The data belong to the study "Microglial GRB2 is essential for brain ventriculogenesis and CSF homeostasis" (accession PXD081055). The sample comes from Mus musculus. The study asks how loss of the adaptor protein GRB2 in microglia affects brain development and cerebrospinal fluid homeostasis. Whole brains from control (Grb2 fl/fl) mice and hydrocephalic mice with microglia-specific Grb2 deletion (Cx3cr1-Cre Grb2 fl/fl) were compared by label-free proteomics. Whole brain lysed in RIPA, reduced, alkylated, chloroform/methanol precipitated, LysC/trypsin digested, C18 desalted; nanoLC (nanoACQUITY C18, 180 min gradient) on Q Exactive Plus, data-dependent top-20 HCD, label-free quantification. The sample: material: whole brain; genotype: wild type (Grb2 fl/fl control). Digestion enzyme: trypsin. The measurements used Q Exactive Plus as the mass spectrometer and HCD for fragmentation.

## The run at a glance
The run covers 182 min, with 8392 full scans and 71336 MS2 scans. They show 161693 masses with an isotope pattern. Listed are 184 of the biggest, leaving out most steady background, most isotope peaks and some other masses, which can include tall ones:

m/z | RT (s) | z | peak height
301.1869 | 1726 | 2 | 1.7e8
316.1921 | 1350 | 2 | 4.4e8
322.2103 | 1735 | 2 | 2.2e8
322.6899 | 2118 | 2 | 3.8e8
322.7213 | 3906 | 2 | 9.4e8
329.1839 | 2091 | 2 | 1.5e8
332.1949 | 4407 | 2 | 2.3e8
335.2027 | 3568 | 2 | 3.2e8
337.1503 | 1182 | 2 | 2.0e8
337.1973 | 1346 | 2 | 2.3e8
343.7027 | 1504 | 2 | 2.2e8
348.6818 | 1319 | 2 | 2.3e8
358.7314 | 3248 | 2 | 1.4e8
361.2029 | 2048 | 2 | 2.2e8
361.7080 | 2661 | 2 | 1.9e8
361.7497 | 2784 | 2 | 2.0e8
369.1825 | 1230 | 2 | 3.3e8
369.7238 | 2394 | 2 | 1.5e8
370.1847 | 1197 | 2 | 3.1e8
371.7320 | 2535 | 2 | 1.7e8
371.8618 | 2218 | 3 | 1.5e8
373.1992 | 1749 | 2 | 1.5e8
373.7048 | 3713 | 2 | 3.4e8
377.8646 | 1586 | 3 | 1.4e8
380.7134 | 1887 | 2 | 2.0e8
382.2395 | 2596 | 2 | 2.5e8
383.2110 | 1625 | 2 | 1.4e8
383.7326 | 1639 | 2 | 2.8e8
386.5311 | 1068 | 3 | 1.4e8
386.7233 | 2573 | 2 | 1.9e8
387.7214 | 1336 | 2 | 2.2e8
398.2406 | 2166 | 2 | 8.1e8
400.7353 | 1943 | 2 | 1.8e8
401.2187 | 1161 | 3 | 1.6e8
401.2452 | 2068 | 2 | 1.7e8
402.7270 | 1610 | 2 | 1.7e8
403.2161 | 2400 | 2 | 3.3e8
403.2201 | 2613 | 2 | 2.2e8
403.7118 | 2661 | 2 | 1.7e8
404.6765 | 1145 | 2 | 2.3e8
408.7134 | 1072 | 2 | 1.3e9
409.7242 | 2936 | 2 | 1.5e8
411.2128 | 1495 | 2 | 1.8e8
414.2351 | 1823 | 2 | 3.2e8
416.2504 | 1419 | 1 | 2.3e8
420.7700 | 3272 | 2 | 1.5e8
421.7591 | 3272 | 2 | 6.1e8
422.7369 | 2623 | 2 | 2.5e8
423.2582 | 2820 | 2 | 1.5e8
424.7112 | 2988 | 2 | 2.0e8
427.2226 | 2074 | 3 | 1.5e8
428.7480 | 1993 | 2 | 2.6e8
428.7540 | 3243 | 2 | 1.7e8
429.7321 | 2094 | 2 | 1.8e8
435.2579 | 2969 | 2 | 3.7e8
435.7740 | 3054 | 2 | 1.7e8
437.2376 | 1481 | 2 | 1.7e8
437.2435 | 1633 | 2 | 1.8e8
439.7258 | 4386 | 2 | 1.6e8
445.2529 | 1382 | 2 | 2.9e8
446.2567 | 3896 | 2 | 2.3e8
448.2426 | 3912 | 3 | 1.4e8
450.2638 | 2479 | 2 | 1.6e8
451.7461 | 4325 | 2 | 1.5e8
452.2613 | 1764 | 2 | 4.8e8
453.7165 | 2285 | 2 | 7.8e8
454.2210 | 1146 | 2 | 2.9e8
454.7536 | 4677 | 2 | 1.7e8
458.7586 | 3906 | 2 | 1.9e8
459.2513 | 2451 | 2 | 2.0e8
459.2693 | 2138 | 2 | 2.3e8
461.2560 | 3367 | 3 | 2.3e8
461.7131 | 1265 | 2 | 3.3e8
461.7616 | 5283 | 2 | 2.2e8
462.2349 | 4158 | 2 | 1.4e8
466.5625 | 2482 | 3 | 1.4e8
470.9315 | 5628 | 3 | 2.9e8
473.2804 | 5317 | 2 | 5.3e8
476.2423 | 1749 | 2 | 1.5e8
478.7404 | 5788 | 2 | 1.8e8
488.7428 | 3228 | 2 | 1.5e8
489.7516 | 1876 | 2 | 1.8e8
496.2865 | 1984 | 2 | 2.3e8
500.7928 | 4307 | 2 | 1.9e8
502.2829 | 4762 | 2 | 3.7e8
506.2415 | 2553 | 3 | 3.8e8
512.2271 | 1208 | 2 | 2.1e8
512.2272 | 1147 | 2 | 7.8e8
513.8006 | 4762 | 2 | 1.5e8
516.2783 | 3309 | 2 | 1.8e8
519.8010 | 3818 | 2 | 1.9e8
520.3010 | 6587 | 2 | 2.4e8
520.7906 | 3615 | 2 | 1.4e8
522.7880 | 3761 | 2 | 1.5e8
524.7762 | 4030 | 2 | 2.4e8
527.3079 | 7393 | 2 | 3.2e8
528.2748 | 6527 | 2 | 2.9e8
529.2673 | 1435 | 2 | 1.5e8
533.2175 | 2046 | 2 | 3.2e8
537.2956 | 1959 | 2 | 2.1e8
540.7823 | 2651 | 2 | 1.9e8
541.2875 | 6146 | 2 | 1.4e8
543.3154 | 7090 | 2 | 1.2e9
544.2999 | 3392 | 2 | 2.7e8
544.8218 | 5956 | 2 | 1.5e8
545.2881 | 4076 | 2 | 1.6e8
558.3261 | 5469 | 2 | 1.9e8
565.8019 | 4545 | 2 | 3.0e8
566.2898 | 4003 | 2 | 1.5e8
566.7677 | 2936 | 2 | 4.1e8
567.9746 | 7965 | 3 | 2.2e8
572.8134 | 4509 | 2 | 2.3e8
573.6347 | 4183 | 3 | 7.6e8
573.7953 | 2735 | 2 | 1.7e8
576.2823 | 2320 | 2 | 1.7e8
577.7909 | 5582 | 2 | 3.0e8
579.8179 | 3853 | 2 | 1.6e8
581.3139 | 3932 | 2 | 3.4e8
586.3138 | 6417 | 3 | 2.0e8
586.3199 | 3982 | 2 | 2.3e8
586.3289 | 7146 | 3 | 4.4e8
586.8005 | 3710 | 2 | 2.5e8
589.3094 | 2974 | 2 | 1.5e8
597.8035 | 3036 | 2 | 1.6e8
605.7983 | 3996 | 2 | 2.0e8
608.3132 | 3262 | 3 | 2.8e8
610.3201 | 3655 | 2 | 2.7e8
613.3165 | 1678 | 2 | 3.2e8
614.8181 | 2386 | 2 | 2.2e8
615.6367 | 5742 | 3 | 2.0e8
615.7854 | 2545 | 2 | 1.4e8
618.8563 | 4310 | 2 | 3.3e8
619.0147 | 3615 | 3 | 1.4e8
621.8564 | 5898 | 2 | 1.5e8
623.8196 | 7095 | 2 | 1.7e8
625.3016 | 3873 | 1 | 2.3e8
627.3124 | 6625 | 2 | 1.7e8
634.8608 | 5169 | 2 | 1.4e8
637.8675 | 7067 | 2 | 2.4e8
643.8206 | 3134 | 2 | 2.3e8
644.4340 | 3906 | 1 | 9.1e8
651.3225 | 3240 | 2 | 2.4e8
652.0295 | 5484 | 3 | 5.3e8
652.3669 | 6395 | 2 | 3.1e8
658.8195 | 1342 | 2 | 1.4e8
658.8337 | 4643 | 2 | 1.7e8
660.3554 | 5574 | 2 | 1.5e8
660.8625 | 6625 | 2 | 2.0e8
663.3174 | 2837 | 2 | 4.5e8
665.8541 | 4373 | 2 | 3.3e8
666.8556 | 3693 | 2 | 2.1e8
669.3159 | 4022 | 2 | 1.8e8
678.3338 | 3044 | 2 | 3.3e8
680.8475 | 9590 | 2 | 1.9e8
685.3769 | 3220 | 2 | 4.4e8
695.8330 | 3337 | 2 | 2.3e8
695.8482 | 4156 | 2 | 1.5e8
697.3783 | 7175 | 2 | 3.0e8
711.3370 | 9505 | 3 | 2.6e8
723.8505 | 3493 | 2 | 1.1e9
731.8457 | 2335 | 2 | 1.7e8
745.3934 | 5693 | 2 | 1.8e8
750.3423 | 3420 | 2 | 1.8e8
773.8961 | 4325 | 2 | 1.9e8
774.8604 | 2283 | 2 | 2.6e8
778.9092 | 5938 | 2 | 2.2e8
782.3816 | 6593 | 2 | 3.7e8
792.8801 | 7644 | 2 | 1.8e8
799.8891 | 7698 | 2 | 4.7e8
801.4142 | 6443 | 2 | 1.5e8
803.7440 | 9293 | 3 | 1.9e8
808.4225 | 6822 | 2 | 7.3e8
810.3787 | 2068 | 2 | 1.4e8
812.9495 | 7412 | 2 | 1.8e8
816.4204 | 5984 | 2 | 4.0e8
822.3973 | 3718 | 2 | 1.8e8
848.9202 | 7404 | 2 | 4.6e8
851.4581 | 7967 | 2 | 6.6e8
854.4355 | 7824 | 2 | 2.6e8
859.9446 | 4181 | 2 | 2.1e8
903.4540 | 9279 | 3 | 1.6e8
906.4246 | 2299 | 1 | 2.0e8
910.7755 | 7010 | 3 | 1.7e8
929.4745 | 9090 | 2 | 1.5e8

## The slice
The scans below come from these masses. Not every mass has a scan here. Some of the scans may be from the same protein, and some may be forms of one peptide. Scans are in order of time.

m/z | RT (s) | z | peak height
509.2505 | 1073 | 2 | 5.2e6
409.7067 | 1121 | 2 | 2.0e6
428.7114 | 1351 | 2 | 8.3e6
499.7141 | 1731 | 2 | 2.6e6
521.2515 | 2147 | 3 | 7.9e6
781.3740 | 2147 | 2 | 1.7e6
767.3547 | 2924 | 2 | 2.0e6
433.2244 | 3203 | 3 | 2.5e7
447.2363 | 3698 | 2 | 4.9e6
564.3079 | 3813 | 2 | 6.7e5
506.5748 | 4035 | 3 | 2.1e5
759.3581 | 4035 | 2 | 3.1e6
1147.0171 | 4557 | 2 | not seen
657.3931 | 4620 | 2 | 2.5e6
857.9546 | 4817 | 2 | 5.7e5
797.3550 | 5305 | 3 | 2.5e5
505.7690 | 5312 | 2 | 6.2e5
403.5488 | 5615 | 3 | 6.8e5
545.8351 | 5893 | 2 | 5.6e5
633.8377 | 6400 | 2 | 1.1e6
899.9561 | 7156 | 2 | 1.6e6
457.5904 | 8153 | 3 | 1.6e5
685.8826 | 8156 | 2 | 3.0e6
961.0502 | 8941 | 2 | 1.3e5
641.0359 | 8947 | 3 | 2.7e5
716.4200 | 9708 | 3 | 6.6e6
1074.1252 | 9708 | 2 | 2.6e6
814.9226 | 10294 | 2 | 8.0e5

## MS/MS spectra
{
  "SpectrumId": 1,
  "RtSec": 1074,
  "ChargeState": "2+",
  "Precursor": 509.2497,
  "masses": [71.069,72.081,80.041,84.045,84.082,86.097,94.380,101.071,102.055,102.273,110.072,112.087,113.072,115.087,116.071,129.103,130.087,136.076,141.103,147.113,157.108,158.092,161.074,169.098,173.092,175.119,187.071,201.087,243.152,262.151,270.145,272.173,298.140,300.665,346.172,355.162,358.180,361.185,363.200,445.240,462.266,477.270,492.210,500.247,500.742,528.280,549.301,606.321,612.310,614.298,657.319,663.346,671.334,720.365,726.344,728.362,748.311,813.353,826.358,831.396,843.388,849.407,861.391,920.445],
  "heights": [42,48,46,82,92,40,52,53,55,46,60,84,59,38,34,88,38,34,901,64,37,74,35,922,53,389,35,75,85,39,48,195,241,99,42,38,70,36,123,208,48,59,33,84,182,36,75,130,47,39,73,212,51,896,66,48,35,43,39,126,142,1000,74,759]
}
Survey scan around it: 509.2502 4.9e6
Peak labels: y1 +R at 175.12; y3 +AD at 361.19; y6 +EEE at 748.31; y7 +L at 861.39; b4 at 528.28; b5 +E at 657.32; b6 +A at 728.36; b7 +D at 843.39; y1-H2O at 157.11; y1-NH3 at 158.09; b7-NH3 at 826.36; prec-H2O 2+ at 500.25; prec-NH3 2+ at 500.74; imm. E-H2O at 84.05; imm. L/I at 86.10; imm. E at 102.06; imm. R-NH3 at 112.09
What it could be: {"RLEEEADR": "90%"}
Protein: Cullin-4A (Cul4a, Q3TCH7) (or a close relative)
Probably mixed in: PAEGGGSVTSR (2+), giving b2 at 169.10; y2 at 262.15; b3 at 298.14; b4 at 355.16; y3 at 363.20; y4 at 462.27; y5 at 549.30; y6 at 606.32; y7 at 663.35; y8 at 720.37; y9 at 849.41; y10 at 920.45

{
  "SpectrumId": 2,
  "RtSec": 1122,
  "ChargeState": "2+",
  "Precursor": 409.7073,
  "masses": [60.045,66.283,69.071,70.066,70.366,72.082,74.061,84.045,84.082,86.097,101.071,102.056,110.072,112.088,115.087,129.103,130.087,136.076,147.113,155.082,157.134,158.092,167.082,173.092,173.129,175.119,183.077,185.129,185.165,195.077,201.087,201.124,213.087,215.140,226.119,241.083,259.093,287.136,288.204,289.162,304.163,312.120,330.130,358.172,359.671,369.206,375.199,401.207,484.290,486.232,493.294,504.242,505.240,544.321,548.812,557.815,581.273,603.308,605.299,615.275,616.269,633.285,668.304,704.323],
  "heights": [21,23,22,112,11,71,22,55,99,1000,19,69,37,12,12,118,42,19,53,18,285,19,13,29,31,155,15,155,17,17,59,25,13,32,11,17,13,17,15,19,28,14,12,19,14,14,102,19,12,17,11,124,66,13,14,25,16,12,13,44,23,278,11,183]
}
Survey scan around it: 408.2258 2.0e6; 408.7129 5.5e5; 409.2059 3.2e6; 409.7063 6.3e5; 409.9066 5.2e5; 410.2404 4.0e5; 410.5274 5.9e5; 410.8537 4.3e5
Peak labels: y1 +R at 175.12; y2 +E at 304.16; y3 +A at 375.20; y4 +E at 504.24; y5 +E at 633.29; b2 +AI at 185.13; y1-NH3 at 158.09; y2-NH3 at 287.14; y3-NH3 at 358.17; y4-H2O at 486.23; y5-H2O at 615.28; a2 at 157.13; internal EA-CO at 173.09; internal EA-H2O at 183.08; internal EA at 201.09; internal EE-H2O at 241.08; internal EE at 259.09; internal EEA-H2O at 312.12; internal EEA at 330.13; imm. E-H2O at 84.05; imm. L/I at 86.10; imm. E at 102.06; imm. R-NH3 at 112.09
What it could be: {"AIEEAER with an M+1 precursor": "90%", "EAISEGGR": "10%"}
Another sequence also explains some of the peaks.

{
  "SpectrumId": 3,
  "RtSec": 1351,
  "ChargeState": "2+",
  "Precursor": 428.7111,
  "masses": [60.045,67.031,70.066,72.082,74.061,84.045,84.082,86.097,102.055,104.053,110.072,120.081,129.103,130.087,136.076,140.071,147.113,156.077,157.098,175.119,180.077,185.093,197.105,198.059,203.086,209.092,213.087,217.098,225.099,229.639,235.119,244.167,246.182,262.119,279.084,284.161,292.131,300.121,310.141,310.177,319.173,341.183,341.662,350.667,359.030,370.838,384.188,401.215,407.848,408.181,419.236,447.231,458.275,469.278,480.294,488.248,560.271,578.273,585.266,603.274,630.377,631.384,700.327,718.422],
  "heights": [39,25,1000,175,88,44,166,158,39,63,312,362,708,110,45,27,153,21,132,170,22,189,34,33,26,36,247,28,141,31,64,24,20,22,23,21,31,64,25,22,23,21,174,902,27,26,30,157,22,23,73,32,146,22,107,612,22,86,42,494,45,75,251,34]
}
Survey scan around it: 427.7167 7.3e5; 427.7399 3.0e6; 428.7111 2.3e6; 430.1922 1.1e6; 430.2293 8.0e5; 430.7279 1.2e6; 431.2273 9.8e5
Peak labels: y1 +R at 175.12; y3 +PE at 401.22; y4 +S at 488.25; y5 +D at 603.27; y6 +P at 700.33; y6 2+ at 350.67; b2 +GV at 157.10; y3-NH3 at 384.19; y5-H2O at 585.27; y6-H2O 2+ at 341.66; a2 at 129.10; internal SP at 185.09; internal PD at 213.09; internal PDS at 300.12; imm. S at 60.05; imm. P at 70.07; imm. V at 72.08; imm. E-H2O at 84.05; imm. E at 102.06
What it could be: {"GVPDSPER": "99%"}
Protein: Glutamate decarboxylase 1 (Gad1, P48318)

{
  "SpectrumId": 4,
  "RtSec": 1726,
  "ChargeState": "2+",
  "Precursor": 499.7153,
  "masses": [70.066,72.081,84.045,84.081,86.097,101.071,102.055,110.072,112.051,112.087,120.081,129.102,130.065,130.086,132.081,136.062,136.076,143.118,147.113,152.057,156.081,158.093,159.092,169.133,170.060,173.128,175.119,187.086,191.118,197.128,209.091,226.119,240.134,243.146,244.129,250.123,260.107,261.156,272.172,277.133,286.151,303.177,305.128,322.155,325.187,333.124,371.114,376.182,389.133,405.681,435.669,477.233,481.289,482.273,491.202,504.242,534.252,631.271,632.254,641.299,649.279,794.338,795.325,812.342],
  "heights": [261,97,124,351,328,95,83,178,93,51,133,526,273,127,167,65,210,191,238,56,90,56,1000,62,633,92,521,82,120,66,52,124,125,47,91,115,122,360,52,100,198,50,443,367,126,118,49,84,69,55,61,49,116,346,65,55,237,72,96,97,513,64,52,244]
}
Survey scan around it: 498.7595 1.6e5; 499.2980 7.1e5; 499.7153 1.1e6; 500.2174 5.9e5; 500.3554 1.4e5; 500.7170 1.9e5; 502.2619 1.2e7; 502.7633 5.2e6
Peak labels: y1 +K at 147.11; y2 +N at 261.16; y3 +D at 376.18; y4 +T at 477.23; y5 +G at 534.25; y6 +N[Deamidated] at 649.28; y7 +Y at 812.34; y1-H2O at 129.10; y1-NH3 at 130.09; y2-H2O at 243.15; y2-NH3 at 244.13; y6-H2O at 631.27; y6-NH3 at 632.25; y7-H2O at 794.34; a2 at 322.16; prec-NH3 2+ at 491.20; internal N[Deamidated]GTD at 389.13; imm. K-NH3 at 84.08; imm. Y at 136.08; imm. W at 159.09
What it could be: {"WYN[Deamidated]GTDNK": "99%"}
Protein: Aspartate aminotransferase, cytoplasmic (Got1, P05201)

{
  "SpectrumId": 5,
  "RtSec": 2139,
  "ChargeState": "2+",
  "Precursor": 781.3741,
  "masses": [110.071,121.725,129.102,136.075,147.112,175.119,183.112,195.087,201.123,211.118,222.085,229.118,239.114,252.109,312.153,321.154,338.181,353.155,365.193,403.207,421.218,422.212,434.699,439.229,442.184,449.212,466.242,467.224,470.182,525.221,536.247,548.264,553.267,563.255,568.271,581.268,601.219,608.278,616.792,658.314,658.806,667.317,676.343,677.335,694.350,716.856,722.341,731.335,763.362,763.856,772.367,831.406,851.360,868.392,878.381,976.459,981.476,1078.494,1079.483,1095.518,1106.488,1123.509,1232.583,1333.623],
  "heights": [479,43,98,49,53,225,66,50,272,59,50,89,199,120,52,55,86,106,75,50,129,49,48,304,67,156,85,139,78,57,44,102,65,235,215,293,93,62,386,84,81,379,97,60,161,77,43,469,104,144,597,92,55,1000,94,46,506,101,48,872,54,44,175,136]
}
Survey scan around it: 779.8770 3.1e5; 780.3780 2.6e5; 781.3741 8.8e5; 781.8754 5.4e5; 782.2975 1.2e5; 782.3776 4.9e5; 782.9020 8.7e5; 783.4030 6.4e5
Peak labels: y1 +R at 175.12; y2 +Y at 338.18; y3 +T at 439.23; y4 +E at 568.27; y5 +Y at 731.34; y6 +H at 868.39; y6 2+ at 434.70; y7 +I at 981.48; y8 +N at 1095.52; y8 2+ at 548.26; y9 +H at 1232.58; y9 2+ at 616.79; y10 +T at 1333.62; y10 2+ at 667.32; y11 2+ +V at 716.86; b2 +EV at 229.12; b4 +TH at 467.22; b5 +N at 581.27; b6 +I at 694.35; b7 +H at 831.41; b9 +YE at 1123.51; y2-NH3 at 321.15; y3-H2O at 421.22; y6-NH3 at 851.36; y8-NH3 at 1078.49; y9-NH3 2+ at 608.28; y10-H2O 2+ at 658.31; y10-NH3 2+ at 658.81; b3-H2O at 312.15; b4-H2O at 449.21; b5-H2O at 563.26; b6-H2O at 676.34; b8-H2O at 976.46; b9-NH3 at 1106.49; a2 at 201.12; prec-H2O 2+ at 772.37; internal TH-CO at 211.12; internal TH at 239.11; internal HN at 252.11; internal THN at 353.16; internal HNI at 365.19; internal THNI at 466.24; imm. H at 110.07; imm. Y at 136.08
What it could be: {"EVTHNIHYETYR": "99%"}
Protein: Neuronal-specific septin-3 (Septin3, Q9Z1S5)

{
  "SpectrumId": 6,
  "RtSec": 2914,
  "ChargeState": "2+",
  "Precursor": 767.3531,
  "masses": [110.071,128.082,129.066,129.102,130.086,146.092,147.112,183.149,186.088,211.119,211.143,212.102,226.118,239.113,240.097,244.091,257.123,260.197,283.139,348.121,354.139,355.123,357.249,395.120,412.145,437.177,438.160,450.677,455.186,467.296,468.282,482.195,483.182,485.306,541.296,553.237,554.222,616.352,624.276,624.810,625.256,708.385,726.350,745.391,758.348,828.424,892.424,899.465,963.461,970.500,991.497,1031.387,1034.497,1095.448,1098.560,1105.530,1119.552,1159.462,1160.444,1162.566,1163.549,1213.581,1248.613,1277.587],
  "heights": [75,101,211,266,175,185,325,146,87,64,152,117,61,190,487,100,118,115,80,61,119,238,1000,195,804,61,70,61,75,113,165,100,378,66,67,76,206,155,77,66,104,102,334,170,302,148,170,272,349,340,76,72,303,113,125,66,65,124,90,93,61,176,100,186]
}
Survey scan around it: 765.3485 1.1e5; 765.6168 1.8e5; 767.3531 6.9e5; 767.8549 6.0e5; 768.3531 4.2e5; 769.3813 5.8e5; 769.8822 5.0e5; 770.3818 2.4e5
Peak labels: y1 +K at 147.11; y2 +L at 260.20; y3 +P at 357.25; y4 +Q at 485.31; y5 +M at 616.35; y6 +E at 745.39; y7 +M[Oxidation] at 892.42; y8 +A at 963.46; y9 +A at 1034.50; y10 +A at 1105.53; y11 +G at 1162.57; y12 +D at 1277.59; b2 +QQ at 257.12; y1-H2O at 129.10; y1-NH3 at 130.09; y4-H2O at 467.30; y4-NH3 at 468.28; y7-CH4SO at 828.42; y8-CH4SO at 899.47; y9-CH4SO at 970.50; y11-CH4SO at 1098.56; y12-CH4SO at 1213.58; b2-H2O at 239.11; b2-NH3 at 240.10; b3-H2O at 354.14; b3-NH3 at 355.12; b4-NH3 at 412.15; b5-H2O at 482.20; b5-NH3 at 483.18; b6-H2O at 553.24; b6-NH3 at 554.22; b7-H2O at 624.28; b7-NH3 at 625.26; b10-H2O at 1031.39; b11-H2O at 1159.46; b11-NH3 at 1160.44; prec-H2O 2+ at 758.35; internal GA at 129.07; internal PL-CO at 183.15; internal PL at 211.14; internal QP at 226.12; internal QD at 244.09; internal AM[Oxidation]E at 348.12
What it could be: {"QQDGAAAM[Oxidation]EMQPLK": "99%"}
Protein: Plasma membrane calcium-transporting ATPase 2 (Atp2b2, Q9R0K7)

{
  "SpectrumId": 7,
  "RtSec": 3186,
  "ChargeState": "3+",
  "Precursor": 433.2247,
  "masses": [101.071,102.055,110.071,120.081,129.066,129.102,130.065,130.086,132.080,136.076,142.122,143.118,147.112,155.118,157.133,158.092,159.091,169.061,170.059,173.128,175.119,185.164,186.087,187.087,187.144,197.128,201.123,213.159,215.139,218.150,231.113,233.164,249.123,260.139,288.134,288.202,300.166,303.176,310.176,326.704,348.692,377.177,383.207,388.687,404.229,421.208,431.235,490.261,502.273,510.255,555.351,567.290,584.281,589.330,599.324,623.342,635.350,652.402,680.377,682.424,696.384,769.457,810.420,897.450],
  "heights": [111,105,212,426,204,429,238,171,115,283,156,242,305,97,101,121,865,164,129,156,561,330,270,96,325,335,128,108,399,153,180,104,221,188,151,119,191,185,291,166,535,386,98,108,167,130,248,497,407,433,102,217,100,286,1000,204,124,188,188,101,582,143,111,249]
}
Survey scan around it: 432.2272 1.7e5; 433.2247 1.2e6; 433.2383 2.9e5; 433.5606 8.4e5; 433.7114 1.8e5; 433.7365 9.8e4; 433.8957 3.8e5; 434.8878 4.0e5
Peak labels: y1 +R at 175.12; y3 +GA at 303.18; y4 +Q at 431.24; y5 +A at 502.27; y6 +P at 599.32; y6 2+ at 300.17; y7 +P at 696.38; y7 2+ at 348.69; y8 +N at 810.42; y9 +S at 897.45; b2 +IT at 215.14; y1-NH3 at 158.09; b2-H2O at 197.13; b3-H2O at 383.21; b5-H2O at 584.28; a2 at 187.14; internal GA at 129.07; internal QG at 186.09; internal TW-CO at 260.14; internal TW at 288.13; imm. Q at 101.07; imm. W at 159.09
What it could be: {"ITWSNPPAQGAR": "99%"}
Protein: Aspartate aminotransferase, cytoplasmic (Got1, P05201)

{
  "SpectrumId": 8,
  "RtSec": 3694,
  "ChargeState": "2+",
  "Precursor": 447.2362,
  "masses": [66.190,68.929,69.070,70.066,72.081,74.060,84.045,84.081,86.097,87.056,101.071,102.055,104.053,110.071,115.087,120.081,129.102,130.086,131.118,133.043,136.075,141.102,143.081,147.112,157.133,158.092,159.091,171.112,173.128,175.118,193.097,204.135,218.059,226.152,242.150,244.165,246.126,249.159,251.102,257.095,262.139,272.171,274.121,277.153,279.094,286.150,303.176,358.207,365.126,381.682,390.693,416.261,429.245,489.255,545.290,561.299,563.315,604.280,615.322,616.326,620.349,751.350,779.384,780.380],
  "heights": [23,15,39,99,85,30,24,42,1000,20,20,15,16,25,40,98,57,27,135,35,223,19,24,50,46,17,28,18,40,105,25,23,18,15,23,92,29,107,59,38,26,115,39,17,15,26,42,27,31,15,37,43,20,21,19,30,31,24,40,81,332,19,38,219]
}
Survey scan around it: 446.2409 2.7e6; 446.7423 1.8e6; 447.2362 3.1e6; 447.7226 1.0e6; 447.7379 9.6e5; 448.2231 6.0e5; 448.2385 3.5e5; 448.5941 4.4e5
Peak labels: y1 +R at 175.12; y2 +Q at 303.18; y3 +L at 416.26; y5 +GF at 620.35; y6 +C[Carbamidomethyl] at 780.38; y6 2+ at 390.69; b2 +IC[Carbamidomethyl] at 274.12; y1-NH3 at 158.09; y2-NH3 at 286.15; a2 at 246.13; internal C[Carbamidomethyl]G at 218.06; internal LQ at 242.15; internal C[Carbamidomethyl]GF at 365.13; imm. Q-NH3 at 84.05; imm. L/I at 86.10; imm. Q at 101.07; imm. F at 120.08; imm. C(cam) at 133.04
What it could be: {"IC[Carbamidomethyl]GFLQR": "98%"}
Protein: Glutamate decarboxylase 1 (Gad1, P48318)

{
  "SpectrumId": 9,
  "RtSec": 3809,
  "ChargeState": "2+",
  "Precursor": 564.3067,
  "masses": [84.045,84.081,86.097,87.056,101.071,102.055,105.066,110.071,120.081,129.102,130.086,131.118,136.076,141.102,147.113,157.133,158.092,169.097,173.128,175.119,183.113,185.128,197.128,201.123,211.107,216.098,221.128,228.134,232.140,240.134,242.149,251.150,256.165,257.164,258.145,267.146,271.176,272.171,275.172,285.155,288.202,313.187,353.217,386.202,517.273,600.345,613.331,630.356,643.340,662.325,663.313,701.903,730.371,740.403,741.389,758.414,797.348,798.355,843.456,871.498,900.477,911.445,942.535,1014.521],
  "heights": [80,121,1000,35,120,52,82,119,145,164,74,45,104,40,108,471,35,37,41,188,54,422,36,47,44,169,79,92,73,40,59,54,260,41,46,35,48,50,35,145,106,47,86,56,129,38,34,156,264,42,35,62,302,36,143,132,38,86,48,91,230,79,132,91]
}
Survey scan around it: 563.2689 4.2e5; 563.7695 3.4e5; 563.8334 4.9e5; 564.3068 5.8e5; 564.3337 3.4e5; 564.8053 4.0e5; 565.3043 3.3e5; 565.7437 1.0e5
Peak labels: y1 +R at 175.12; y2 +I at 288.20; y5 +PEE at 643.34; y6 +S at 730.37; y7 +L at 843.46; y8 +G at 900.48; y9 +N at 1014.52; b2 +IN at 228.13; b3 +G at 285.16; y1-NH3 at 158.09; y2-NH3 at 271.18; b2-NH3 at 211.11; b3-H2O at 267.15; a3 at 257.16; internal GLS-H2O at 240.13; internal GLS at 258.15; imm. E-H2O at 84.05; imm. L/I at 86.10; imm. N at 87.06; imm. E at 102.06
What it could be: {"INGLSPEEIR": "99%"}
Protein: Katanin p60 ATPase-containing subunit A-like 1 (Katnal1, Q8K0T4)
Probably mixed in: ALALQLNQQK (2+), giving y1 at 147.11; b2 at 185.13; b3 at 256.17; y2 at 275.17; y4 at 517.27; y5 at 630.36; y6 at 758.41; y7 at 871.50; y8 at 942.54

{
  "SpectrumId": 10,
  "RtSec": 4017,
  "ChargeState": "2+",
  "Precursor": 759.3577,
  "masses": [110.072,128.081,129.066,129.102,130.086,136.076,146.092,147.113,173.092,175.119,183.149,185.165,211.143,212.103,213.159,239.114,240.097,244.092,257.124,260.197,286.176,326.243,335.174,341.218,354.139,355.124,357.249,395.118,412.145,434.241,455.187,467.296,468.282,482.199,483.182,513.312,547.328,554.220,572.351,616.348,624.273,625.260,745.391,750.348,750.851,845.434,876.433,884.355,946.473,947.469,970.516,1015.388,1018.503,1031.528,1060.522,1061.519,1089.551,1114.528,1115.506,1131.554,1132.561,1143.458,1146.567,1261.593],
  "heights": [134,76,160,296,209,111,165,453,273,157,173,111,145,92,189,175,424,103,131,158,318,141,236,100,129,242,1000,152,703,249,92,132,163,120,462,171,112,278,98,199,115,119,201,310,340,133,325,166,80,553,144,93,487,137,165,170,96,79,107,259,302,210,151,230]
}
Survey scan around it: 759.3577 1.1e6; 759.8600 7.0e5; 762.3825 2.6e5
Against scan 6, this peptide measures about 15.99 Da lighter. The peaks in common include that scan's b2, y1, y2, y3, y5 and y6. Moved by the same mass: that scan's y7 to 876.43, y8 to 947.47, y9 to 1018.50, y10 to 1089.55, y11 to 1146.57.
Peak labels: y1 +K at 147.11; y2 +L at 260.20; y3 +P at 357.25; y5 +MQ at 616.35; y6 +E at 745.39; y7 +M at 876.43; y8 +A at 947.47; y9 +A at 1018.50; y10 +A at 1089.55; y11 +G at 1146.57; y12 +D at 1261.59; b2 +QQ at 257.12; y1-H2O at 129.10; y1-NH3 at 130.09; y4-H2O at 467.30; y4-NH3 at 468.28; b2-H2O at 239.11; b2-NH3 at 240.10; b3-H2O at 354.14; b3-NH3 at 355.12; b4-NH3 at 412.15; b5-H2O at 482.20; b5-NH3 at 483.18; b6-NH3 at 554.22; b7-H2O at 624.27; b7-NH3 at 625.26; b9-H2O at 884.36; b10-H2O at 1015.39; b11-H2O at 1143.46; prec-H2O 2+ at 750.35; prec-NH3 2+ at 750.85; internal GA at 129.07; internal PL-CO at 183.15; internal PL at 211.14; internal QD at 244.09
What it could be: {"QQDGAAAMEMQPLK": "99%"}
Protein: Plasma membrane calcium-transporting ATPase 2 (Atp2b2, Q9R0K7)

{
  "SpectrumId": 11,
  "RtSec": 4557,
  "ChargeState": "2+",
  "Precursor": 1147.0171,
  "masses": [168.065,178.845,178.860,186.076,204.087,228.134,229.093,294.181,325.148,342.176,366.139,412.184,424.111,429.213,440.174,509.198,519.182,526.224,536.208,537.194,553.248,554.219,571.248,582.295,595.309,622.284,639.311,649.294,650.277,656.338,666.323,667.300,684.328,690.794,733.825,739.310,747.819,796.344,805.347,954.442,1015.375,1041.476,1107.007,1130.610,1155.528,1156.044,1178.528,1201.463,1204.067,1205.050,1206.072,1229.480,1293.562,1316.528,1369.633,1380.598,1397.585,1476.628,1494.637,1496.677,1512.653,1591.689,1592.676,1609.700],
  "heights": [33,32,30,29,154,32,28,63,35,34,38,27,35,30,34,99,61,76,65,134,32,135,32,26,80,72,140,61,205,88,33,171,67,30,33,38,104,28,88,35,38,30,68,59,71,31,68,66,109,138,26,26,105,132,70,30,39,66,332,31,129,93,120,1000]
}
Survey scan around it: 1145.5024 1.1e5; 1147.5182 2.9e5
Peak labels: y11 at 1229.48; y12 +S at 1316.53; y14 +PV at 1512.65; y15 +P at 1609.70; y15 2+ at 805.35; b2 +LN at 228.13; b6 at 571.25; b7 +L at 684.33; y13-H2O at 1397.59; y14-H2O at 1494.64; y14-H2O 2+ at 747.82; y15-H2O at 1591.69; y15-NH3 at 1592.68; y15-H2O 2+ at 796.34; b3-H2O at 325.15; b4-NH3 at 440.17; b6-NH3 at 554.22; b7-H2O at 666.32; b7-NH3 at 667.30; a7 at 656.34; internal NGG at 229.09; internal PPV at 294.18; internal NGGL at 342.18; internal PPVSVD at 595.31
What it could be: {"LNDNGGLPPVSVDTEESHDSNP": "90%"}
Protein: Neuronal-specific septin-3 (Septin3, Q9Z1S5)

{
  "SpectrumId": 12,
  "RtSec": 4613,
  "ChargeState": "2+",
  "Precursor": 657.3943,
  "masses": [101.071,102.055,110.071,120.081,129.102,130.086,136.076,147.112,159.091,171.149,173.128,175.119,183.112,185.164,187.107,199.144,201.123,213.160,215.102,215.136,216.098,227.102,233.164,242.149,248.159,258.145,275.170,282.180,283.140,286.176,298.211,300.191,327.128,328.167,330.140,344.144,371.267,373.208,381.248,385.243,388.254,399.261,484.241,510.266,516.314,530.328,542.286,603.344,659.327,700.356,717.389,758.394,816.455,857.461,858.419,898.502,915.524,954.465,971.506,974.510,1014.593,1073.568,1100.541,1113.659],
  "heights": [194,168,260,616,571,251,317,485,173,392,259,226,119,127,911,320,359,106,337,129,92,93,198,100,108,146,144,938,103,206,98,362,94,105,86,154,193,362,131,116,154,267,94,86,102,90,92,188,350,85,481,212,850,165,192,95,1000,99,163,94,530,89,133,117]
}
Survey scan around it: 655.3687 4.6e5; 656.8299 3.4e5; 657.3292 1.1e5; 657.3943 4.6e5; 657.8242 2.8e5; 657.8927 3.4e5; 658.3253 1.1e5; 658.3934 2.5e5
Peak labels: y1 +K at 147.11; y2 +Q at 275.17; y3 +L at 388.25; y4 +Q at 516.31; y5 +S at 603.34; y6 +N at 717.39; y7 +V at 816.46; y8 +V at 915.52; y9 +V at 1014.59; y10 +V at 1113.66; b2 +LS at 201.12; b3 +V at 300.19; b4 +V at 399.26; y1-H2O at 129.10; y1-NH3 at 130.09; y2-NH3 at 258.15; y6-NH3 at 700.36; y8-NH3 at 898.50; b2-H2O at 183.11; b3-H2O at 282.18; b4-H2O at 381.25; a2 at 173.13; a4 at 371.27; internal VV-CO at 171.15; internal SV at 187.11; internal VV at 199.14; internal SQ at 216.10; internal QL at 242.15; internal SVV at 286.18; internal VVV at 298.21; internal NSQ at 330.14; internal SVVV at 385.24; imm. Q at 101.07
What it could be: {"LSVVVVNSQLQK": "99%"}
Protein: Acyl-coenzyme A thioesterase THEM4 (Them4, Q3UUI3)

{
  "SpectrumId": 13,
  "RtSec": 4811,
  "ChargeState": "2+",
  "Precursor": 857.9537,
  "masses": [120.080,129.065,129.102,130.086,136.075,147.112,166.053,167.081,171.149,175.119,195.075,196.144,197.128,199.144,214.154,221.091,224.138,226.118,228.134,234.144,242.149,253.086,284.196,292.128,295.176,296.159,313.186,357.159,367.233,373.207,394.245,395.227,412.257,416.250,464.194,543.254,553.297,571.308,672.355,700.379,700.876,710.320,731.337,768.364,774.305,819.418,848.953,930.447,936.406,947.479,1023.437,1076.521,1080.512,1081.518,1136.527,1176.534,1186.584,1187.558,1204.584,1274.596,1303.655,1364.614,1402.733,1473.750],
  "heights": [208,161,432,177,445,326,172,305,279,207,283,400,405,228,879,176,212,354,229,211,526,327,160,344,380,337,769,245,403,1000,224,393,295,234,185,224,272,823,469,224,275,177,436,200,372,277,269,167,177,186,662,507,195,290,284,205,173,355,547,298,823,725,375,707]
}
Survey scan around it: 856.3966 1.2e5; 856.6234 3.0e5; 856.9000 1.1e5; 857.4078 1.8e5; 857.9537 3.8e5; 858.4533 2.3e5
Peak labels: y1 +K at 147.11; y3 +PE at 373.21; y5 +PT at 571.31; y6 +T at 672.36; y7 +F at 819.42; y8 +Q at 947.48; y9 +E at 1076.52; y10 +Q at 1204.58; y11 +V at 1303.66; y12 +V at 1402.73; y13 +A at 1473.75; b2 +QI at 242.15; b3 +A at 313.19; b4 +V at 412.26; y1-H2O at 129.10; y1-NH3 at 130.09; y5-H2O at 553.30; y8-NH3 at 930.45; y10-H2O at 1186.58; y10-NH3 at 1187.56; b2-H2O at 224.14; b3-H2O at 295.18; b3-NH3 at 296.16; b4-H2O at 394.25; b4-NH3 at 395.23; a2 at 214.15; prec-H2O 2+ at 848.95; internal VV-CO at 171.15; internal VV at 199.14; internal VQ at 228.13; internal IAV at 284.20; imm. F at 120.08
What it could be: {"QIAVVQEQFTPTPEK": "99%"}
Protein: Citramalyl-CoA lyase, mitochondrial (Clybl, Q8R4N0)

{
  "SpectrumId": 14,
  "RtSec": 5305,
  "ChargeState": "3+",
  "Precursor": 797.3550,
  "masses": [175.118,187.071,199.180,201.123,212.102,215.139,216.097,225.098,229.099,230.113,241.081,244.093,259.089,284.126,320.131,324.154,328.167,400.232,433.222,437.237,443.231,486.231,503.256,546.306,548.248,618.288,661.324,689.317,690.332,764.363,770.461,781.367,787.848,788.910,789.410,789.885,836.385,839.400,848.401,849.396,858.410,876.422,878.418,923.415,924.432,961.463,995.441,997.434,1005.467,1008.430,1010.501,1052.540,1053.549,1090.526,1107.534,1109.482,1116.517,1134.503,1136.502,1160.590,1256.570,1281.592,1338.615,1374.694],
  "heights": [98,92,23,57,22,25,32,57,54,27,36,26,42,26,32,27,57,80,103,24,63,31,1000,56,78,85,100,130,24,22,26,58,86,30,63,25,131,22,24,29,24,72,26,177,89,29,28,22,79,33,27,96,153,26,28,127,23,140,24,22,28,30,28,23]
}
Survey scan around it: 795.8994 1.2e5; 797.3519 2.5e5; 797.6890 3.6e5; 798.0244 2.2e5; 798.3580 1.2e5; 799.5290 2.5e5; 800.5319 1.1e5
Peak labels: y1 +R at 175.12; y5 at 503.26; y6 +D at 618.29; y7 +A at 689.32; y8 +F at 836.39; y9 +S at 923.42; y11 +GE at 1109.48; y12 +F at 1256.57; b2 +HS at 225.10; b5 +PPE at 548.25; b6 +L at 661.32; b8 +SQ at 876.42; b9 +E at 1005.47; b10 +E at 1134.50; b11 +F at 1281.59; b12 +G at 1338.62; y5-NH3 at 486.23; b8-H2O at 858.41; b10-H2O at 1116.52; internal GE at 187.07; internal LS at 201.12; internal SQ at 216.10; internal ADP at 284.13; internal PPE at 324.15; internal PPEL at 437.24
What it could be: {"HSPPELSQEEFGESFADPGSSR": "99%"}
Protein: Protein transport protein Sec16A (Sec16a, E9QAT4)

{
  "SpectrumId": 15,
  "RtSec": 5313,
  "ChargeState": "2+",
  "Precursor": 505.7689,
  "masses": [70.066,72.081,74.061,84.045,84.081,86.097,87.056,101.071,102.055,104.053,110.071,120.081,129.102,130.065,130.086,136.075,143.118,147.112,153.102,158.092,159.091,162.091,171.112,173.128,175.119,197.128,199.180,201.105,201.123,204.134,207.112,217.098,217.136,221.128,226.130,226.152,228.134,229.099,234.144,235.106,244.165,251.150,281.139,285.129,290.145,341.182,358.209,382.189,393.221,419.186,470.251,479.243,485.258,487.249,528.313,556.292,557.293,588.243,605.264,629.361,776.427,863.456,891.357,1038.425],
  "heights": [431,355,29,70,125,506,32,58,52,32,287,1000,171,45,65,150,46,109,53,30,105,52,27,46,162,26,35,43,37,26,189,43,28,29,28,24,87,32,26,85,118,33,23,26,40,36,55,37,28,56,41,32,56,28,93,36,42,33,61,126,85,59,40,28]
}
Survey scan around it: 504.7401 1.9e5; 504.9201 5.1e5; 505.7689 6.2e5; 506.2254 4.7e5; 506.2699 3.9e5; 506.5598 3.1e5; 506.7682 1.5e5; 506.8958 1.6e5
Peak labels: y1 +K at 147.11; y2 +P at 244.17; y3 +N at 358.21; y5 +GL at 528.31; y6 +T at 629.36; y7 +F at 776.43; y8 +S at 863.46; b2 +FS at 235.11; y1-H2O at 129.10; y1-NH3 at 130.09; y2-H2O at 226.15; y3-NH3 at 341.18; b2-H2O at 217.10; a2 at 207.11; internal GL-CO at 143.12; internal GL at 171.11; internal LN at 228.13; imm. P at 70.07; imm. T at 74.06; imm. K-NH3 at 84.08; imm. L/I at 86.10; imm. N at 87.06; imm. F at 120.08
What it could be: {"FSFTGLNPK": "99%"}
Protein: Aspartate aminotransferase, cytoplasmic (Got1, P05201)

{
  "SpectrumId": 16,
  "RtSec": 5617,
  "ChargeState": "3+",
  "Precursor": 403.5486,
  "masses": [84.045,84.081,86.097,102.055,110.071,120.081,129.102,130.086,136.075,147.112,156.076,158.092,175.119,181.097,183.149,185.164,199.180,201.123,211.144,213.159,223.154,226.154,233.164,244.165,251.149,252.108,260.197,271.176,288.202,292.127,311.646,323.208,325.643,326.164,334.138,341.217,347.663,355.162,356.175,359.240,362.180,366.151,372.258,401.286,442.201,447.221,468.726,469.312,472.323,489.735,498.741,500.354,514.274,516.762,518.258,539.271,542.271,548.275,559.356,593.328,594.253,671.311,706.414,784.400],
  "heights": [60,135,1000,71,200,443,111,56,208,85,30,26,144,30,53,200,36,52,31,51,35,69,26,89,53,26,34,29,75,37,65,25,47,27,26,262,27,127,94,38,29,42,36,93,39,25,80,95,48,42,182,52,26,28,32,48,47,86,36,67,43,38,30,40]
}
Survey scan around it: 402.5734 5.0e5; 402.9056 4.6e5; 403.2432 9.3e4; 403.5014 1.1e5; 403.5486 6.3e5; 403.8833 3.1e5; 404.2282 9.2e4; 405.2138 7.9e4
Peak labels: y1 +R at 175.12; y2 +I at 288.20; y3 +A at 359.24; y4 +L at 472.32; y5 +S at 559.36; y8 2+ +GD[Cation:Ca]N at 442.20; y9 2+ +L at 498.74; y10 2+ +V at 548.28; b2 +LV at 213.16; y1-NH3 at 158.09; y2-NH3 at 271.18; y9-H2O 2+ at 489.74; y10-H2O 2+ at 539.27; a2 at 185.16; imm. L/I at 86.10
What it could be: {"LVLGDNSLAIR plus a calcium ion in place of two protons (+37.947 Da), site not determined": "90%"}
Protein: Aspartate aminotransferase, cytoplasmic (Got1, P05201)

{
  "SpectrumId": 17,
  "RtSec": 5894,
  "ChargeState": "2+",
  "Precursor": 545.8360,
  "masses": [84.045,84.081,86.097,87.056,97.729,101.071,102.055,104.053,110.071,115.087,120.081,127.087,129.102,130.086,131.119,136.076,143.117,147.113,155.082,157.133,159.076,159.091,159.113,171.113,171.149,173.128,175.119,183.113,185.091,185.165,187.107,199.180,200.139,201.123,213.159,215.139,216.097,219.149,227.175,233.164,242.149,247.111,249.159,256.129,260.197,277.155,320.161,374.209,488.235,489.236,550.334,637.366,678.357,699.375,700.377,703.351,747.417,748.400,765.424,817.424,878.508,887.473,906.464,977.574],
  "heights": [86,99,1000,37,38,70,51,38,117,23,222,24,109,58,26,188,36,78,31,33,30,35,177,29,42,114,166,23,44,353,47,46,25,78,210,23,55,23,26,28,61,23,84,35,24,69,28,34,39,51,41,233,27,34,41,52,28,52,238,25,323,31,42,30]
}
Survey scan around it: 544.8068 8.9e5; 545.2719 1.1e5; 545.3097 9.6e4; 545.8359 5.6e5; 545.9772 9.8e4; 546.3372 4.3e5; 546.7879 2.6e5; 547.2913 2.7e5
Peak labels: y1 +R at 175.12; y4 +YLV at 550.33; y5 +S at 637.37; y6 +Q at 765.42; y7 +I at 878.51; y8 +V at 977.57; b2 +LV at 213.16; y6-H2O at 747.42; y6-NH3 at 748.40; y6-H2O 2+ at 374.21; a2 at 185.17; internal QS at 216.10; internal IQ at 242.15; internal YL-CO at 249.16; internal YL at 277.16; imm. Q-NH3 at 84.05; imm. L/I at 86.10; imm. Q at 101.07; imm. Y at 136.08
What it could be: {"LVIQSYLVR": "99%"}
Protein: Intraflagellar transport protein 25 homolog (Ift25, Q9D6H2)

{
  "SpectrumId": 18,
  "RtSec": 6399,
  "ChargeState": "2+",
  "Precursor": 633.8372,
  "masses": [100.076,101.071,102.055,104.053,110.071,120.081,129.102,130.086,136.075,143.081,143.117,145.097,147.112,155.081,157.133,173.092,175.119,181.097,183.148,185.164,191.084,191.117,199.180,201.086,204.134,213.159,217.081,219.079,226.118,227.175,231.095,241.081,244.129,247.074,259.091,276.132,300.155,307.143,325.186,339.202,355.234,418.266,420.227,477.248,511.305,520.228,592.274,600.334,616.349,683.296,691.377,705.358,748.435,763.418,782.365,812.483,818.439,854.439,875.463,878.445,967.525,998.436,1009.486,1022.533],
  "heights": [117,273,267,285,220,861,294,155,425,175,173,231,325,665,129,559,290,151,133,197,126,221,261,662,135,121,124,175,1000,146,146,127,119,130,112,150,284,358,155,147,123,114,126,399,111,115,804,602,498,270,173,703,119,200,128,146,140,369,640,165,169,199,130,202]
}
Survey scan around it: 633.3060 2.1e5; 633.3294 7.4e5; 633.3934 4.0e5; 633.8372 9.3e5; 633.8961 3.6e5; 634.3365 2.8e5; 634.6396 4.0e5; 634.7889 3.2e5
Peak labels: y1 +K at 147.11; y2 +G at 204.13; y4 +TL at 418.27; y6 +SW at 691.38; y7 +Y at 854.44; y8 +I at 967.53; b2 +AE at 201.09; b3 +V at 300.16; y1-H2O at 129.10; y1-NH3 at 130.09; a2 at 173.09; imm. E at 102.06; imm. Y at 136.08
What it could be: {"AEVIYSWTLGK": "99%"}
Protein: Gamma-aminobutyric acid receptor subunit alpha-3 (Gabra3, P26049)

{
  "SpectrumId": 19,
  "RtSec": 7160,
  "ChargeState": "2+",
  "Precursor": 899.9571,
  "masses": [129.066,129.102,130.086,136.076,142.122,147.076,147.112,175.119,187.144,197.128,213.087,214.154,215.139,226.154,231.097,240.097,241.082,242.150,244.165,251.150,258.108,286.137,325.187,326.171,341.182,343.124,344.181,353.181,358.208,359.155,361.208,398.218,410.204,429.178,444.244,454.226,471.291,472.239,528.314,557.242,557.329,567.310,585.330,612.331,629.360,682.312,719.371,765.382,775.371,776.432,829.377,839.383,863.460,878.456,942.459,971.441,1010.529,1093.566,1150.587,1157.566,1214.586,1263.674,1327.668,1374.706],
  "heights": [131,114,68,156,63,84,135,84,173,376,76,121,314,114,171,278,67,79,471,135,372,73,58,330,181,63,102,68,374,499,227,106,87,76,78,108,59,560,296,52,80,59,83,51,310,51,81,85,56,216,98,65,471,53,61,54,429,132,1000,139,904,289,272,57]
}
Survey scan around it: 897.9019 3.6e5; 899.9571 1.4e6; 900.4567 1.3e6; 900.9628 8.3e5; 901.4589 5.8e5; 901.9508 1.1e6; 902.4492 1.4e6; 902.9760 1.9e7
Against scan 15, the neutral mass is about 788.38 Da heavier. Recurring here: that scan's y1, y2, y3, y5, y6, y7 and y8.
Peak labels: y1 +K at 147.11; y2 +P at 244.17; y3 +N at 358.21; y4 +L at 471.29; y5 +G at 528.31; y6 +T at 629.36; y7 +F at 776.43; y8 +S at 863.46; y9 +F at 1010.53; y10 +M[Oxidation] at 1157.57; y11 +G at 1214.59; y12 +I at 1327.67; b2 +IT at 215.14; b3 +E at 344.18; b4 +Q at 472.24; y1-H2O at 129.10; y1-NH3 at 130.09; y2-H2O at 226.15; y3-NH3 at 341.18; y6-NH3 at 612.33; y10-CH4SO at 1093.57; y11-CH4SO at 1150.59; y12-CH4SO at 1263.67; b2-H2O at 197.13; b3-H2O at 326.17; b4-H2O at 454.23; b5-H2O at 567.31; a2 at 187.14; a4 at 444.24; internal TE-H2O at 213.09; internal QI-CO at 214.15; internal TE at 231.10; internal EQ-H2O at 240.10; internal QI at 242.15; internal EQ at 258.11; internal LNP at 325.19; internal TEQ at 359.16
What it could be: {"ITEQIGM[Oxidation]FSFTGLNPK": "99%"}
Protein: Aspartate aminotransferase, cytoplasmic (Got1, P05201)

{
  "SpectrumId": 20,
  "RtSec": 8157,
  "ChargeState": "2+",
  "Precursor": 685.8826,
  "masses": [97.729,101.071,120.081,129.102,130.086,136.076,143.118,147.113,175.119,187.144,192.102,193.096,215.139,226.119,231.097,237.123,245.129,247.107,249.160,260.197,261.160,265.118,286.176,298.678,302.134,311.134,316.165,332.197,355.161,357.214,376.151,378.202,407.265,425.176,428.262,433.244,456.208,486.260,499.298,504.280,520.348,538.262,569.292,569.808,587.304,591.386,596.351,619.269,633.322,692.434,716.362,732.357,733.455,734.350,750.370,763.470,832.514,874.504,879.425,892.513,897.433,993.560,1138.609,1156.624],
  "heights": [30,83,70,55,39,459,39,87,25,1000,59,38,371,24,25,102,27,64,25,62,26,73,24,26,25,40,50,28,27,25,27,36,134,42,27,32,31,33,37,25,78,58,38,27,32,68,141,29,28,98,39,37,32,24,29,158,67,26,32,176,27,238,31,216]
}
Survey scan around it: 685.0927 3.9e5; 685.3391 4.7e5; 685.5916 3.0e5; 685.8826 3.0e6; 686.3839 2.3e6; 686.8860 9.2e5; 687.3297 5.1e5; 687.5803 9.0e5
Peak labels: y1 +K at 147.11; y2 +I at 260.20; y3 +F at 407.27; y4 +L at 520.35; y5 +A at 591.39; y6 +T at 692.43; y7 +A at 763.47; y8 +E at 892.51; y9 +T at 993.56; y10 +Y at 1156.62; b2 +TL at 215.14; b3 +Y at 378.20; y1-H2O at 129.10; y1-NH3 at 130.09; y8-H2O at 874.50; y10-H2O at 1138.61; y10-H2O 2+ at 569.81; a2 at 187.14; internal TE at 231.10; internal YT-CO at 237.12; internal YT-H2O at 247.11; internal LF at 261.16; internal YT at 265.12; internal TAL at 286.18; internal TEA at 302.13; internal ALF at 332.20; internal ATAL at 357.21; internal TALF at 433.24; imm. F at 120.08; imm. Y at 136.08
What it could be: {"TLYTEATALFIK": "99%"}
Protein: Acyl-coenzyme A thioesterase THEM4 (Them4, Q3UUI3)

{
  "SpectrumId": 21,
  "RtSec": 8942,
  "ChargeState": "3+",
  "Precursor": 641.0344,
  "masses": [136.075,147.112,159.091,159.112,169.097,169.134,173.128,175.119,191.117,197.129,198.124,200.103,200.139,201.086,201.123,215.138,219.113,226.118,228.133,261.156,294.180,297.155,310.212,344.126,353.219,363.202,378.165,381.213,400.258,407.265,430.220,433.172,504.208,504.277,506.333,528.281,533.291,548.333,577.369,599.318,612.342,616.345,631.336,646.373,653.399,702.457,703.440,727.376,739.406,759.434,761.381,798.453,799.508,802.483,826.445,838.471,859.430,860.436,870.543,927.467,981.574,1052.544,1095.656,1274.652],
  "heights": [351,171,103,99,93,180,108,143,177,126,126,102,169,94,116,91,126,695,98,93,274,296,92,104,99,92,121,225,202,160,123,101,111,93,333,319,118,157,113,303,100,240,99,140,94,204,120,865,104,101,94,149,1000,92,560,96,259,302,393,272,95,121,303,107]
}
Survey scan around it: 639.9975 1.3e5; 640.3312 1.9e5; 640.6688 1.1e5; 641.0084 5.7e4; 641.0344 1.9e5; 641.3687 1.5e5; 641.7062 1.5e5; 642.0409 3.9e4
Peak labels: y1 +K at 147.11; y2 +F at 294.18; y3 2+ +V at 197.13; y4 +L at 506.33; y6 +PV at 702.46; y7 +P at 799.51; y7 2+ at 400.26; y8 +A at 870.54; y10 +PQ at 1095.66; y10 2+ at 548.33; b4 at 381.21; b5 +F at 528.28; b6 +A at 599.32; b7 +Q at 727.38; b8 +V at 826.45; y9-NH3 at 981.57; b4-H2O at 363.20; a4 at 353.22; a8 at 798.45; internal AP at 169.10; internal FA-CO at 191.12; internal PQ-CO at 198.12; internal AQ at 200.10; internal QV-CO at 200.14; internal FA at 219.11; internal PQ at 226.12; internal QV at 228.13; internal PQA at 297.16; internal PVL at 310.21; internal PPVL at 407.27; internal PPVLVF at 653.40
What it could be: {"PPSVFAQVPQAPPVLVFK": "99%"}
Protein: Aspartate aminotransferase, cytoplasmic (Got1, P05201)

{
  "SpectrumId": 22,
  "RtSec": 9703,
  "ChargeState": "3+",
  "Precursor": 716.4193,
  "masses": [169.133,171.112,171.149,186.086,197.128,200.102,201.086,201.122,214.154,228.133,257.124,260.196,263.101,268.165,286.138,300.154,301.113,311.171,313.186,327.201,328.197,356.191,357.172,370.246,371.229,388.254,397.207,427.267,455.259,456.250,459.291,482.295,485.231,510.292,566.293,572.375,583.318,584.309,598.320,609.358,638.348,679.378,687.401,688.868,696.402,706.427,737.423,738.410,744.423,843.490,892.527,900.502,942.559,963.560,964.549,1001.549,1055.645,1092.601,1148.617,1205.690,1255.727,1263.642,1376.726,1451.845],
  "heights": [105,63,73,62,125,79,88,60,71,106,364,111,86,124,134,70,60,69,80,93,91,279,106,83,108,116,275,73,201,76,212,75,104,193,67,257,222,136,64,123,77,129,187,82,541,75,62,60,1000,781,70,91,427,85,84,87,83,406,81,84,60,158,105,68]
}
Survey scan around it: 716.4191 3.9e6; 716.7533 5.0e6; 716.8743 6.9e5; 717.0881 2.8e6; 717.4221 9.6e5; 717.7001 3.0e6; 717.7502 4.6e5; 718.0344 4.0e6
Peak labels: y2 +IK at 260.20; y3 +Q at 388.25; y4 +A at 459.29; y5 +I at 572.38; y6 +D at 687.40; y7 +G at 744.42; y8 +V at 843.49; y9 +V at 942.56; y10 +I at 1055.65; y12 +AE at 1255.73; y14 +PV at 1451.85; b3 +AGQ at 257.12; b4 +V at 356.19; b5 +V at 455.26; b6 +Q at 583.32; b7 +I at 696.40; b9 +PV at 892.53; b10 +A at 963.56; b11 +E at 1092.60; b12 +I at 1205.69; y3-H2O at 370.25; y3-NH3 at 371.23; b6-NH3 at 566.29; b7-NH3 at 679.38; a4 at 328.20; a5 at 427.27; internal PV-CO at 169.13; internal VA at 171.11; internal GQ at 186.09; internal PV at 197.13; internal AQ at 200.10; internal AE at 201.09; internal QV at 228.13; internal PVA at 268.17; internal GDI at 286.14; internal VAE at 300.15; internal IAQ at 313.19; internal QVV at 327.20; internal PVAE at 397.21; internal PVAEI at 510.29; internal PVAEIV at 609.36
What it could be: {"AGQVVQIPVAEIVVGDIAQIK": "99%"}
Protein: Plasma membrane calcium-transporting ATPase 2 (Atp2b2, Q9R0K7)

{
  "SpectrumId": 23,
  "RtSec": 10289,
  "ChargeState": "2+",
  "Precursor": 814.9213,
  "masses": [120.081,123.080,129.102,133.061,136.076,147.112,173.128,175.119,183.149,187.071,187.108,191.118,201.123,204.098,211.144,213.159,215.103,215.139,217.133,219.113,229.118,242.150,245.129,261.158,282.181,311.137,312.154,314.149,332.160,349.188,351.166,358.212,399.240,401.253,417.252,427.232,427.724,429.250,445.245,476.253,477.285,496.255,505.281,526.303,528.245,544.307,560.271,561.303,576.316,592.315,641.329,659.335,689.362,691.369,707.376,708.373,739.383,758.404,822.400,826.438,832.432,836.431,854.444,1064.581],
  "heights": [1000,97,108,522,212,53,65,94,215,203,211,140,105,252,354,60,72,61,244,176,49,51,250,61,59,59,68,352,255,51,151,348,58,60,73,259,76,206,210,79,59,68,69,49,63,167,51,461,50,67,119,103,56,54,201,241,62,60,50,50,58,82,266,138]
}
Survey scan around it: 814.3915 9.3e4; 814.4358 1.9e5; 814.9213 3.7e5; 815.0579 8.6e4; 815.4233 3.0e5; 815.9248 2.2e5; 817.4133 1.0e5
Peak labels: y1 +N at 133.06; y2 +A at 204.10; y3 +F at 351.17; y5 +PL at 561.30; y6 +F at 708.37; b2 +DV at 215.10; b3 +P at 312.15; b6 +FSI at 659.34; b7 +V at 758.40; y2-NH3 at 187.07; b5-H2O at 528.25; b6-H2O at 641.33; a2 at 187.11; internal PFS-H2O at 314.15; internal PFS at 332.16; internal FPL at 358.21; internal PLFA at 429.25; internal PFSI at 445.25; internal FPLF at 505.28; internal PFSIVY at 707.38; imm. F at 120.08; imm. Y at 136.08
What it could be: {"DVPFSIVYFPLFAN": "99%"}
Protein: Mitochondrial glutamate carrier 1 (Slc25a22, Q9D6M3)

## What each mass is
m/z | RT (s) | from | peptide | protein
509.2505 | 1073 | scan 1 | RLEEEADR | Cul4a (or a close relative)
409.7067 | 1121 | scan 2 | AIEEAER with an M+1 precursor | -
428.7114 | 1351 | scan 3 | GVPDSPER | Gad1
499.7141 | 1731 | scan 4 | WYN[Deamidated]GTDNK | Got1
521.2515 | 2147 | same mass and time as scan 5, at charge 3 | EVTHNIHYETYR | Septin3
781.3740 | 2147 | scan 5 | EVTHNIHYETYR | Septin3
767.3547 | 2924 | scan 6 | QQDGAAAM[Oxidation]EMQPLK | Atp2b2
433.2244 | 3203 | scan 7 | ITWSNPPAQGAR | Got1
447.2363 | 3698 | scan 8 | IC[Carbamidomethyl]GFLQR | Gad1
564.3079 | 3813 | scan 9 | INGLSPEEIR | Katnal1
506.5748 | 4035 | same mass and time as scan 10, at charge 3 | QQDGAAAMEMQPLK | Atp2b2
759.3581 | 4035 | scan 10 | QQDGAAAMEMQPLK | Atp2b2
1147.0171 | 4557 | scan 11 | LNDNGGLPPVSVDTEESHDSNP | Septin3
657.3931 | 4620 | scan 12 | LSVVVVNSQLQK | Them4
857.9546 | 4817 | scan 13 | QIAVVQEQFTPTPEK | Clybl
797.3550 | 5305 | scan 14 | HSPPELSQEEFGESFADPGSSR | Sec16a
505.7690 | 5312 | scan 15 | FSFTGLNPK | Got1
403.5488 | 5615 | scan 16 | LVLGDNSLAIR + a calcium ion in place of two protons (+37.947 Da) (site open) | Got1
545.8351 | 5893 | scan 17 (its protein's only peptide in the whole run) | LVIQSYLVR | Ift25 (rests on one peptide)
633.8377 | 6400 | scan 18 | AEVIYSWTLGK | Gabra3
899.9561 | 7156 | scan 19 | ITEQIGM[Oxidation]FSFTGLNPK | Got1
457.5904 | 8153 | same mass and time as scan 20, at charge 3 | TLYTEATALFIK | Them4
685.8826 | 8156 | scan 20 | TLYTEATALFIK | Them4
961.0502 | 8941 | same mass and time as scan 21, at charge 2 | PPSVFAQVPQAPPVLVFK | Got1
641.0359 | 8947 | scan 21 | PPSVFAQVPQAPPVLVFK | Got1
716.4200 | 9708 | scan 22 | AGQVVQIPVAEIVVGDIAQIK | Atp2b2
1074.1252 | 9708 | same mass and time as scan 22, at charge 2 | AGQVVQIPVAEIVVGDIAQIK | Atp2b2
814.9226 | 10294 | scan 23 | DVPFSIVYFPLFAN | Slc25a22

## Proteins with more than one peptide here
- Scans 3 and 8: 2 peptides of Glutamate decarboxylase 1 (Gad1, P48318). These scans cover residues 46-52 and 523-530 of its 593 residues.
- Scans 4, 7, 15, 16, 19 and 21: 6 peptides of Aspartate aminotransferase, cytoplasmic (Got1, P05201). These scans cover residues 3-20, 87-97, 123-130, 294-305 and 354-369 of its 413 residues.
- Scans 5 and 11: 2 peptides of Neuronal-specific septin-3 (Septin3, Q9Z1S5). These scans cover residues 314-325 and 329-350 of its 350 residues.
- Scans 6, 10 and 22: 2 peptides of Plasma membrane calcium-transporting ATPase 2 (Atp2b2, Q9R0K7). These scans cover residues 197-217 and 305-318 of its 1198 residues.
- Scans 12 and 20: 2 peptides of Acyl-coenzyme A thioesterase THEM4 (Them4, Q3UUI3). These scans cover residues 181-192 and 211-222 of its 230 residues.